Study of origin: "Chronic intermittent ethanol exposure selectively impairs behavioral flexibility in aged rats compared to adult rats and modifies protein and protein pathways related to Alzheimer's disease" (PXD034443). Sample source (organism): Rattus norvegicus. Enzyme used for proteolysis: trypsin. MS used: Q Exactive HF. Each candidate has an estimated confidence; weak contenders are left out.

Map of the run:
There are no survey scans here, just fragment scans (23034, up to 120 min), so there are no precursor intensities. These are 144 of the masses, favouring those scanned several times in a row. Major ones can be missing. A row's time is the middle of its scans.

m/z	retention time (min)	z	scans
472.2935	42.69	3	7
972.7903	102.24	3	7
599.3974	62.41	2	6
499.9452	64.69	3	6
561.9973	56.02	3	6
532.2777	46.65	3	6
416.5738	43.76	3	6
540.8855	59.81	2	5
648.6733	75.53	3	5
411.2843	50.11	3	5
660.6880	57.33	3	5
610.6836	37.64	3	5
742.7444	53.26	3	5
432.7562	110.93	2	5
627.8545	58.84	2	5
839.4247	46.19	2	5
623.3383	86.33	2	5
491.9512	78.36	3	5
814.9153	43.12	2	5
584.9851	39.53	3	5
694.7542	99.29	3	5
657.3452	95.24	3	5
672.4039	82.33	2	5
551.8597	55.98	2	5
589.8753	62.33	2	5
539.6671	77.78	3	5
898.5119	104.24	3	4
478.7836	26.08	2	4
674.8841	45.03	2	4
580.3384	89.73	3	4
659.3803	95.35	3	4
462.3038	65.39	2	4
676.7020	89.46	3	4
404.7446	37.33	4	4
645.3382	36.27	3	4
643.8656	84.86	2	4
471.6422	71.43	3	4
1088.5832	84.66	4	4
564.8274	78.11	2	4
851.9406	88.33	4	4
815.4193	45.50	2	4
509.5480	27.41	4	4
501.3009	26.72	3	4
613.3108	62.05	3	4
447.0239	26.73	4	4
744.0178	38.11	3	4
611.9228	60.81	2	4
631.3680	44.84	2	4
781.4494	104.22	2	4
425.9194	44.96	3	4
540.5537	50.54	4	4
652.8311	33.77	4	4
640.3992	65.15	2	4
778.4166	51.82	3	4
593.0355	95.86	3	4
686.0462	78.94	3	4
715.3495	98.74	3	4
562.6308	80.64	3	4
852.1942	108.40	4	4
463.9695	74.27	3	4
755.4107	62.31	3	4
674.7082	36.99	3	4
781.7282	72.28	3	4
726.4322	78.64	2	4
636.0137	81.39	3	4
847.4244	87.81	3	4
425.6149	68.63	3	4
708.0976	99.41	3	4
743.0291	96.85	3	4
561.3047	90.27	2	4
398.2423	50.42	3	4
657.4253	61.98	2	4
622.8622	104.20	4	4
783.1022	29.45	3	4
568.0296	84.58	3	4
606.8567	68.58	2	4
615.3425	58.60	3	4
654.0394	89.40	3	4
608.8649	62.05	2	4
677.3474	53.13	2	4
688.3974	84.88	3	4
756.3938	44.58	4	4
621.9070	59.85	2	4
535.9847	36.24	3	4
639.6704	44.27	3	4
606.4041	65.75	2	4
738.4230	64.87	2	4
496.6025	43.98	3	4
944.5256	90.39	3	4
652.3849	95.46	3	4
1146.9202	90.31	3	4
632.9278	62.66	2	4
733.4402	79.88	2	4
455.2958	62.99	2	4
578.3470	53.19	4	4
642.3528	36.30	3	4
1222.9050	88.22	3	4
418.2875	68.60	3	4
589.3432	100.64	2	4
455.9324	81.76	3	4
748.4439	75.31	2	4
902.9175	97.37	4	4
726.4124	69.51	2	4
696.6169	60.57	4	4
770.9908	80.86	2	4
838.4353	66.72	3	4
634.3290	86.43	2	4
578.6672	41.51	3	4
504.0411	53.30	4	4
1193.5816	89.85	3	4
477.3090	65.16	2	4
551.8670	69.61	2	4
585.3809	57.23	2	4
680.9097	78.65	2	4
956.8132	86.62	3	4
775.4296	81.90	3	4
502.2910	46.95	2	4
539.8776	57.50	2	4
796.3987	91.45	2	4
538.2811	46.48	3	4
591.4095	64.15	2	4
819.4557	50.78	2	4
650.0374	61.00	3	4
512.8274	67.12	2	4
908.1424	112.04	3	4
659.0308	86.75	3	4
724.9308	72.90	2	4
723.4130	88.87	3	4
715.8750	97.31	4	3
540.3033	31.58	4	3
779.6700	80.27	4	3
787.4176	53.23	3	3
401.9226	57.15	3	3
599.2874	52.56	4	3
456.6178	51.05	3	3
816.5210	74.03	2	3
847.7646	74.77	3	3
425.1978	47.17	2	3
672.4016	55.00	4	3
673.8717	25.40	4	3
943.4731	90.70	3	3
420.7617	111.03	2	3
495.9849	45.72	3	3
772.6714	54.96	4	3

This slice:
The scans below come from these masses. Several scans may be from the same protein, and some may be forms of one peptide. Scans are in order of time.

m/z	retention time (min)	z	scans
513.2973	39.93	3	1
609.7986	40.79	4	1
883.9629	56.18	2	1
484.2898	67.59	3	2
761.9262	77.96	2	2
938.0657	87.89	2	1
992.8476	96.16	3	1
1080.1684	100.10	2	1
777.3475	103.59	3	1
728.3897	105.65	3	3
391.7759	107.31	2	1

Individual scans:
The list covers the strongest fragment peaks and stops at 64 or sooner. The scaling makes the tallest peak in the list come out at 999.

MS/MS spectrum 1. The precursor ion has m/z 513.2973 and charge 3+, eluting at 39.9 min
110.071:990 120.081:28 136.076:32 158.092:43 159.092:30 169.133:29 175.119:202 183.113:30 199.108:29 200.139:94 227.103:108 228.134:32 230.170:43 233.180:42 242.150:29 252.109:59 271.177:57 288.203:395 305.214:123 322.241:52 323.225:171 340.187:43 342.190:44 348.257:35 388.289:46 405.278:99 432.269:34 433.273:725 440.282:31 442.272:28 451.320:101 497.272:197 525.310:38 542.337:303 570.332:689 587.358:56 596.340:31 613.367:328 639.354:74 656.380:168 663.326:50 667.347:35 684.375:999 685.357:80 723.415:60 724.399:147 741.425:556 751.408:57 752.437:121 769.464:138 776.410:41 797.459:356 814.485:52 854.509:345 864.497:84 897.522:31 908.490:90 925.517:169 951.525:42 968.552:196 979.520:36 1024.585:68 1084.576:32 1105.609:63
Assigned peaks: 175.119 y1 | 288.203 y2 | 613.367 y5 | 741.425 y6 | 854.509 y7 | 968.552 y8 | 1105.609 y9 | 433.273 b1 | 570.332 b2 | 684.375 b3 | 797.459 b4 | 925.517 b5 | 1024.585 b6 | 158.092 y1-NH3 | 271.177 y2-NH3 | 497.272 y4-NH3 | 596.340 y5-NH3 | 723.415 y6-H2O | 724.399 y6-NH3 | 951.525 y8-NH3 | 667.347 b3-NH3 | 908.490 b5-NH3 | 405.278 a1 | 542.337 a2 | 656.380 a3 | 769.464 a4 | 897.522 a5 | 199.108 int(PE-CO) | 200.139 int(NI-CO) | 227.103 int(PE) | 228.134 int(NI) | 242.150 int(IQ) | 252.109 int(HN) | 340.187 int(PEI) | 110.071 immonium H | 305.214 cleaved tag
Best match: (+304.21)-QHNIQVPEIR, 99%
From: Human immunodeficiency virus type I enhancer-binding protein 2 homolog (Hivep2, Q00900)

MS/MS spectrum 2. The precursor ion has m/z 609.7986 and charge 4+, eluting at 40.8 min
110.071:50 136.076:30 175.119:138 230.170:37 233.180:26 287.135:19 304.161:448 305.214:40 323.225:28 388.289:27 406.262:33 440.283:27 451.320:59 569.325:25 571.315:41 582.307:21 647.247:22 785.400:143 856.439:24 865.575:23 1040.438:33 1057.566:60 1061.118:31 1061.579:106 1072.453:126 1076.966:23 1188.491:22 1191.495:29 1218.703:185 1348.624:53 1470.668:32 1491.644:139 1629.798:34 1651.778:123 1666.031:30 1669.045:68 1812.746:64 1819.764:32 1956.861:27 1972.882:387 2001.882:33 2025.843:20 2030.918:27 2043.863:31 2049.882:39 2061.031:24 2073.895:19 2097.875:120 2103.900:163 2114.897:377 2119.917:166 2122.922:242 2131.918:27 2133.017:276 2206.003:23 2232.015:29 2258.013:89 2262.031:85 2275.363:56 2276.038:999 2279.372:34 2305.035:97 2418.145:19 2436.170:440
Assigned peaks: none made
Best match: unknown

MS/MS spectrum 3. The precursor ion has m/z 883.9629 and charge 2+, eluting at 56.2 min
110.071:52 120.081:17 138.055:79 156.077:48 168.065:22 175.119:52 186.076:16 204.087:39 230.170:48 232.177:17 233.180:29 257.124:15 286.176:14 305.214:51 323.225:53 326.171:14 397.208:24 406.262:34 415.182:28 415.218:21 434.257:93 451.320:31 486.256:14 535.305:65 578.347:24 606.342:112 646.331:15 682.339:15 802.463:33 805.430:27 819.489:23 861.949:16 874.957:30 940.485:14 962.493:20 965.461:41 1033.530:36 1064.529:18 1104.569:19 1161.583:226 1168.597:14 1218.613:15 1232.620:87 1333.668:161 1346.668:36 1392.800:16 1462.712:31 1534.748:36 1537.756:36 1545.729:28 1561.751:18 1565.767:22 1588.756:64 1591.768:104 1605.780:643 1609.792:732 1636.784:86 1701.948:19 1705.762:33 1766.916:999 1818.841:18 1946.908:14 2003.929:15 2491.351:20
Assigned peaks: 175.119 y1 | 805.430 y7 | 965.461 y8 | 1064.529 y9 | 1161.583 y10 | 1232.620 y11 | 1333.668 y12 | 434.257 b1 | 535.305 b2 | 606.342 b3 | 802.463 b5 | 962.493 b6 | 1033.530 b7 | 1104.569 b8 | 1218.613 b9 | 1346.668 b10 | 646.331 y5-NH3 | 406.262 a1 | 578.347 a3 | 874.957 precursor-H2O++ | 1766.916 precursor | 257.124 int(AAN) | 120.081 immonium F | 305.214 cleaved tag
Best match: (+304.21)-ETAPVC(+57.02)AANQVFR, 99%
From: Nuclear protein MDM1 (Mdm1, Q5PQN4)

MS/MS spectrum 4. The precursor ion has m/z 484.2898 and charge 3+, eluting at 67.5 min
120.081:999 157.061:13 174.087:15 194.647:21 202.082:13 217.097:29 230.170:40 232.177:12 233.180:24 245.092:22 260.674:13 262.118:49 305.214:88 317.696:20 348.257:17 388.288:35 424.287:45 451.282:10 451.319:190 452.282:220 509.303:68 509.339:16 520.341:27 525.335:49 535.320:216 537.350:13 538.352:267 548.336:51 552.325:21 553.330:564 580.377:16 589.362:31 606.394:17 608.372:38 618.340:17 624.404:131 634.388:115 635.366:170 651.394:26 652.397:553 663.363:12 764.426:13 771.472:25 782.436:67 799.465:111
Assigned peaks: 451.319 y1 | 538.352 y2 | 452.282 b1 | 553.330 b2 | 652.397 b3 | 799.465 b4 | 520.341 y2-H2O | 260.674 y2-H2O++ | 635.366 y3-NH3 | 317.696 y3-H2O++ | 782.436 y4-NH3 | 535.320 b2-H2O | 634.388 b3-H2O | 424.287 a1 | 525.335 a2 | 624.404 a3 | 771.472 a4 | 174.087 int(NS-CO) | 202.082 int(NS) | 262.118 int(FN) | 120.081 immonium F | 305.214 cleaved tag
Best match: (+304.21)-FTVFNSK(+304.21), 99%
From: Embigin (Emb, O88775)

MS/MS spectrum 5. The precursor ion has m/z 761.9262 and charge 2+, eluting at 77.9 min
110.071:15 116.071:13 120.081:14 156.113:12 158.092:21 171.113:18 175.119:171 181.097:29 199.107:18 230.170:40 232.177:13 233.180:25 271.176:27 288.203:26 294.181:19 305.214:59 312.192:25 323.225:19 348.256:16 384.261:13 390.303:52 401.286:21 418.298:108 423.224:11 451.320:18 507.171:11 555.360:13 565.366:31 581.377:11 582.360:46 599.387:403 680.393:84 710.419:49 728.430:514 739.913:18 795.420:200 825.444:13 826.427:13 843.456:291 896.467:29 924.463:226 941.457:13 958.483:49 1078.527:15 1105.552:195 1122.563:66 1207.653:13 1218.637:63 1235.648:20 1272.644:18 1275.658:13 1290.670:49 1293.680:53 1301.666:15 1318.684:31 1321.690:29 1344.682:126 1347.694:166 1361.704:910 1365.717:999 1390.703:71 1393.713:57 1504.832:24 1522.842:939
Assigned peaks: 175.119 y1 | 288.203 y2 | 401.286 y3 | 599.387 y5 | 728.430 y6 | 843.456 y7 | 958.483 y8 | 1105.552 y9 | 418.298 b1 | 565.366 b2 | 680.393 b3 | 795.420 b4 | 924.463 b5 | 1122.563 b7 | 1235.648 b8 | 158.092 y1-NH3 | 271.176 y2-NH3 | 384.261 y3-NH3 | 581.377 y5-H2O | 582.360 y5-NH3 | 710.419 y6-H2O | 825.444 y7-H2O | 826.427 y7-NH3 | 941.457 y8-NH3 | 390.303 a1 | 896.467 a5 | 1207.653 a8 | 1522.842 precursor | 171.113 int(PT-CO) | 181.097 int(PT-H2O) | 199.107 int(PT) | 294.181 int(PTI-H2O) | 312.192 int(PTI) | 507.171 int(FDDE) | 120.081 immonium F | 305.214 cleaved tag
Best match: (+304.21)-LFDDEPTIIR, 99%
From: UMP-CMP kinase 2, mitochondrial (Cmpk2, D3ZC63)

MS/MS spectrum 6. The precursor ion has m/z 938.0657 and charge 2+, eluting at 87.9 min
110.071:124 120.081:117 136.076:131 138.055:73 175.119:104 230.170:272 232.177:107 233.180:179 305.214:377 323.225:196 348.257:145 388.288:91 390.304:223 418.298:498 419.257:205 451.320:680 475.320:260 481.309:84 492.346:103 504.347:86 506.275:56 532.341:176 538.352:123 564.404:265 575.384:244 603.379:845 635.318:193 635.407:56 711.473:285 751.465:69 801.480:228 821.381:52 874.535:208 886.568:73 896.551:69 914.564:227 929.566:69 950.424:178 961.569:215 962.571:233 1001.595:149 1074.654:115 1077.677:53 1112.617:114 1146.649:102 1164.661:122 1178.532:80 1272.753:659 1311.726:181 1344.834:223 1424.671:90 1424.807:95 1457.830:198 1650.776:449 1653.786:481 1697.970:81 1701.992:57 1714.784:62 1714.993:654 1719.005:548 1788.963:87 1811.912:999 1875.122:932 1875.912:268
Assigned peaks: 451.320 y1 | 564.404 y2 | 711.473 y3 | 874.535 y4 | 961.569 y5 | 1074.654 y6 | 1272.753 y8 | 1457.830 y10 | 418.298 b1 | 475.320 b2 | 603.379 b3 | 801.480 b5 | 914.564 b6 | 1001.595 b7 | 1164.661 b8 | 1311.726 b9 | 1424.807 b10 | 896.551 b6-H2O | 1146.649 b8-H2O | 390.304 a1 | 575.384 a3 | 886.568 a6 | 1875.122 precursor | 120.081 immonium F | 136.076 immonium Y | 305.214 cleaved tag | 962.571 y5 isotope
Best match: (+304.21)-IGQPTISYFLK(+304.21), 99%
From: Large ribosomal subunit protein uL11m (Mrpl11, Q5XIE3)

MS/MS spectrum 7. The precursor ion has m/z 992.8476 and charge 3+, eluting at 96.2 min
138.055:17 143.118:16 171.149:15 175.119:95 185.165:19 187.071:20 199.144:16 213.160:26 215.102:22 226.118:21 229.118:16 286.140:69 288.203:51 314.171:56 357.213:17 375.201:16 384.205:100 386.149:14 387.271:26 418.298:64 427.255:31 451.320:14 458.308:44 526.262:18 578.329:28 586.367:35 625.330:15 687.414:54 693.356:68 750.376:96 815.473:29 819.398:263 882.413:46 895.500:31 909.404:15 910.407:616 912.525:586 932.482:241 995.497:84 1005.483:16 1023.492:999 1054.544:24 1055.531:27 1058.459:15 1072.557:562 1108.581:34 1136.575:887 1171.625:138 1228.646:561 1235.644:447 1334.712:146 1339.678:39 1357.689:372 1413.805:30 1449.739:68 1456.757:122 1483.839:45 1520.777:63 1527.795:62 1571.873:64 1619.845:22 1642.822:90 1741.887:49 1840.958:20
Assigned peaks: 175.119 y1 | 288.203 y2 | 387.271 y3 | 458.308 y4 | 586.367 y5 | 687.414 y6 | 815.473 y7 | 912.525 y8 | 1072.557 y9 | 1171.625 y10 | 1228.646 y11 | 1357.689 y12 | 1456.757 y13 | 1527.795 y14 | 1642.822 y15 | 1741.887 y16 | 1840.958 y17 | 418.298 b1 | 578.329 b2 | 693.356 b3 | 750.376 b4 | 910.407 b5 | 1023.492 b6 | 1136.575 b7 | 1235.644 b8 | 1334.712 b9 | 1449.739 b10 | 1520.777 b11 | 1619.845 b12 | 895.500 y8-NH3 | 1054.544 y9-H2O | 1055.531 y9-NH3 | 1339.678 y12-H2O | 1005.483 b6-H2O | 882.413 a5 | 995.497 a6 | 1108.581 a7 | 171.149 int(VV-CO) | 185.165 int(IV-CO) | 187.071 int(DA) | 199.144 int(VV) | 213.160 int(IV) | 215.102 int(VD) | 226.118 int(PQ) | 229.118 int(VE) | 286.140 int(VDA) | 314.171 int(VVD) | 386.149 int(C(+57.02)PQ) | 427.255 int(IVVD) | 526.262 int(PQTQA) | 625.330 int(PQTQAV)
Best match: (+304.21)-IC(+57.02)DGC(+57.02)IIVVDAVEGVC(+57.02)PQTQAVLR, 99%
From: Elongation factor-like GTPase 1 (Efl1, A6JCK4)

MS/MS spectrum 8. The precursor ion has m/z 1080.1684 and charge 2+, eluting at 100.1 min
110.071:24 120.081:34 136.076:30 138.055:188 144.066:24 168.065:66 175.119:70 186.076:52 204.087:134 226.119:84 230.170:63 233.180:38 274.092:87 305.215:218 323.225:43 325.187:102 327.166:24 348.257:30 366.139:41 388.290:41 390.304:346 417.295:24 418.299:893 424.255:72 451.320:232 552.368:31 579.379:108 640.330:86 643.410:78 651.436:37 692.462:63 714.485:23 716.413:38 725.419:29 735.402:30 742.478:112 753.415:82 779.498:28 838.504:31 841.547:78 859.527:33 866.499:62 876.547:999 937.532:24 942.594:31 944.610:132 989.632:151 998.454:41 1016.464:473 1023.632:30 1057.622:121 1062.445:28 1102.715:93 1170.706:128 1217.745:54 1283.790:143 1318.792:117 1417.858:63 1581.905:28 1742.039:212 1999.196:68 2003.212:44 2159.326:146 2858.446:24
Assigned peaks: 451.320 y1 | 579.379 y2 | 692.462 y3 | 779.498 y4 | 876.547 y5 | 989.632 y6 | 1102.715 y7 | 1217.745 y8 | 1318.792 y9 | 1417.858 y10 | 1742.039 y13 | 418.299 b1 | 643.410 b3 | 742.478 b4 | 841.547 b5 | 942.594 b6 | 1057.622 b7 | 1170.706 b8 | 1283.790 b9 | 859.527 y5-NH3 | 390.304 a1 | 714.485 a4 | 2159.326 precursor | 226.119 int(PQ) | 325.187 int(PQV) | 424.255 int(PQVV) | 640.330 int(PQVVTD) | 305.215 cleaved tag
Best match: (+304.21)-IPQVVTDLLPSLQK(+304.21), 99%
From: RCG37902 (Lrrc8b, A6K5Q4)

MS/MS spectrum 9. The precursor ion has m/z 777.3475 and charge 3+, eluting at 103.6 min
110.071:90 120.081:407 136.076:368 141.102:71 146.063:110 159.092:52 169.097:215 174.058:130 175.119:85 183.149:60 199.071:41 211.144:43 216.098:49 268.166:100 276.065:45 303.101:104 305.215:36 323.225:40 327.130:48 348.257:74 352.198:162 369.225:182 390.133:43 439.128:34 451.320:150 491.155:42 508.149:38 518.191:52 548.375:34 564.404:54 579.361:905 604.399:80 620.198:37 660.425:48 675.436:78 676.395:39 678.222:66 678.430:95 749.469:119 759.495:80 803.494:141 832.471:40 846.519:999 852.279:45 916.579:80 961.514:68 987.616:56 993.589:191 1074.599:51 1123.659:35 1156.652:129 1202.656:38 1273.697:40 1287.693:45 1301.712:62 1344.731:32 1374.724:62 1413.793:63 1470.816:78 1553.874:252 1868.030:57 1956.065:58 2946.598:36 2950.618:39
Assigned peaks: 175.119 y1 | 369.225 y3 | 579.361 y5 | 678.430 y6 | 749.469 y7 | 846.519 y8 | 993.589 y9 | 1156.652 y10 | 1287.693 y11 | 1374.724 y12 | 174.058 b1 | 303.101 b2 | 390.133 b3 | 518.191 b4 | 678.222 b5 | 352.198 y3-NH3 | 146.063 a1 | 141.102 int(PA-CO) | 169.097 int(PA) | 183.149 int(PL-CO) | 211.144 int(PL) | 216.098 int(SQ) | 268.166 int(PAV) | 276.065 int(C(+57.02)D) | 439.128 int(C(+57.02)DY) | 491.155 int(SQC(+57.02)D) | 120.081 immonium F | 136.076 immonium Y
Best match: (+42.01)-MESQC(+57.02)DYSMYFPAVPLPPR, 99%
From: Trafficking protein particle complex subunit 14 (Trappc14, A0A0G2KAX2)

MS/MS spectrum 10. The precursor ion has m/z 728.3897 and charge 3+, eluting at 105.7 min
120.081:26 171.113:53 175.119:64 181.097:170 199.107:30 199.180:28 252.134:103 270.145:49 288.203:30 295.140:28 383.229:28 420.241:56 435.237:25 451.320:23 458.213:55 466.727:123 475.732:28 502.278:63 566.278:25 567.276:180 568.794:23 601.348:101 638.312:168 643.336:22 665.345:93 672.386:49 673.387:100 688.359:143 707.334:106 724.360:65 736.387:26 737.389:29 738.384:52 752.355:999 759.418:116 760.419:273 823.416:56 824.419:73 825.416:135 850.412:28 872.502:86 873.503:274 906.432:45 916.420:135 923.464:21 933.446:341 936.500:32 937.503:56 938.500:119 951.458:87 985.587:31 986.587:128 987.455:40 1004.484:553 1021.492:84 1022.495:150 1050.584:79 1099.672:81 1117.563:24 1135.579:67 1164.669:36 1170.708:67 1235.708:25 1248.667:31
Assigned peaks: 175.119 y1 | 288.203 y2 | 435.237 y3 | 566.278 y4 | 665.345 y5 | 736.387 y6 | 823.416 y7 | 936.500 y8 | 420.241 b1 | 567.276 b2 | 638.312 b3 | 752.355 b4 | 1021.492 b7 | 502.278 y4-CH4SO | 601.348 y5-CH4SO | 672.386 y6-CH4SO | 759.418 y7-CH4SO | 872.502 y8-CH4SO | 985.587 y9-CH4SO | 688.359 b4-CH4SO | 724.360 a4 | 171.113 int(AV) | 181.097 int(PT-H2O) | 199.107 int(PT) | 252.134 int(PTA-H2O) | 270.145 int(PTA) | 383.229 int(PTAL)
Best match: (+304.21)-DM(+15.99)ANPTALLLSAVMM(+15.99)LR, 95%; alternatively (+304.21)-DM(+15.99)ANPTALLLSAVM(+15.99)MLR, 5%
Same sequence; the site is what is uncertain.
From: Isocitrate dehydrogenase [NAD] subunit alpha, mitochondrial (Idh3a, Q99NA5)

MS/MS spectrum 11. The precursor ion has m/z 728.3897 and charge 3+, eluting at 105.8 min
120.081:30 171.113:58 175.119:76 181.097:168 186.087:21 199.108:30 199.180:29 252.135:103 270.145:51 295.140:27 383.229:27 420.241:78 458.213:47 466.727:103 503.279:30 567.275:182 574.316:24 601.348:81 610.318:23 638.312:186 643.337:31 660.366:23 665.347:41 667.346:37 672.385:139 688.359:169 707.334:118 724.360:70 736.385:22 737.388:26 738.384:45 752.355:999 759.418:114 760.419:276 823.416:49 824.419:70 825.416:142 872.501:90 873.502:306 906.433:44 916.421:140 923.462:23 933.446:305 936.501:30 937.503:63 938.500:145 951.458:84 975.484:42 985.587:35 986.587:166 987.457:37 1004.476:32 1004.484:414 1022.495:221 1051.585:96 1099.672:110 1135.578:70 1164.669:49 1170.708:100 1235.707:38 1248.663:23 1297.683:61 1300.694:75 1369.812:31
Same precursor as scan 10 and at about the same time. Recurring here: that scan's b2, b3, b4, y1, y5, y6, y7 and y8.
Assigned peaks: 175.119 y1 | 665.347 y5 | 736.385 y6 | 823.416 y7 | 936.501 y8 | 420.241 b1 | 567.275 b2 | 638.312 b3 | 752.355 b4 | 601.348 y5-CH4SO | 672.385 y6-CH4SO | 759.418 y7-CH4SO | 872.501 y8-CH4SO | 985.587 y9-CH4SO | 503.279 b2-CH4SO | 574.316 b3-CH4SO | 688.359 b4-CH4SO | 1004.476 b7-NH3 | 610.318 a3 | 724.360 a4 | 252.135 int(PTA-H2O) | 270.145 int(PTA) | 383.229 int(PTAL)
Best match: (+304.21)-DM(+15.99)ANPTALLLSAVMM(+15.99)LR, 55%; alternatively (+304.21)-DM(+15.99)ANPTALLLSAVM(+15.99)MLR, 45%
Same sequence; the site is what is uncertain.
From: Isocitrate dehydrogenase [NAD] subunit alpha, mitochondrial (Idh3a, Q99NA5)

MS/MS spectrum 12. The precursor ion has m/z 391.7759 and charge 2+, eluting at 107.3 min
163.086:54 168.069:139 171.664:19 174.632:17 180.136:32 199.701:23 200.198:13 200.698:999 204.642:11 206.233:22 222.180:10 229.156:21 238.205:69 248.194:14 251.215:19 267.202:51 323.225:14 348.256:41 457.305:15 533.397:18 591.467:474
Assigned peaks: none made
Best match: no peptide assigned

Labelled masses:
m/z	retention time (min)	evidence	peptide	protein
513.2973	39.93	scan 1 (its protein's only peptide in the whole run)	(+304.21)-QHNIQVPEIR	Hivep2 (rests on one peptide)
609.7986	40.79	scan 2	unlabelled	-
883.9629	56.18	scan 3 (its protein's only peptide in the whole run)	(+304.21)-ETAPVC(+57.02)AANQVFR	Mdm1 (rests on one peptide)
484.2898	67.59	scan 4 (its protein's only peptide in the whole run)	(+304.21)-FTVFNSK(+304.21)	Emb (rests on one peptide)
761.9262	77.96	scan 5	(+304.21)-LFDDEPTIIR	Cmpk2
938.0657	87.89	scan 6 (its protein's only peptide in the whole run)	(+304.21)-IGQPTISYFLK(+304.21)	Mrpl11 (rests on one peptide)
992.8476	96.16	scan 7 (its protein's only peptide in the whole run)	(+304.21)-IC(+57.02)DGC(+57.02)IIVVDAVEGVC(+57.02)PQTQAVLR	Efl1 (rests on one peptide)
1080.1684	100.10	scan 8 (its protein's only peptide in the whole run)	(+304.21)-IPQVVTDLLPSLQK(+304.21)	Lrrc8b (rests on one peptide)
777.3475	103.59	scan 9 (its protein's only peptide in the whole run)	(+42.01)-MESQC(+57.02)DYSMYFPAVPLPPR	Trappc14 (rests on one peptide)
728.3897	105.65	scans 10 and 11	(+304.21)-DM(+15.99)ANPTALLLSAVMM(+15.99)LR (site uncertain)	Idh3a
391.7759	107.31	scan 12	unlabelled	-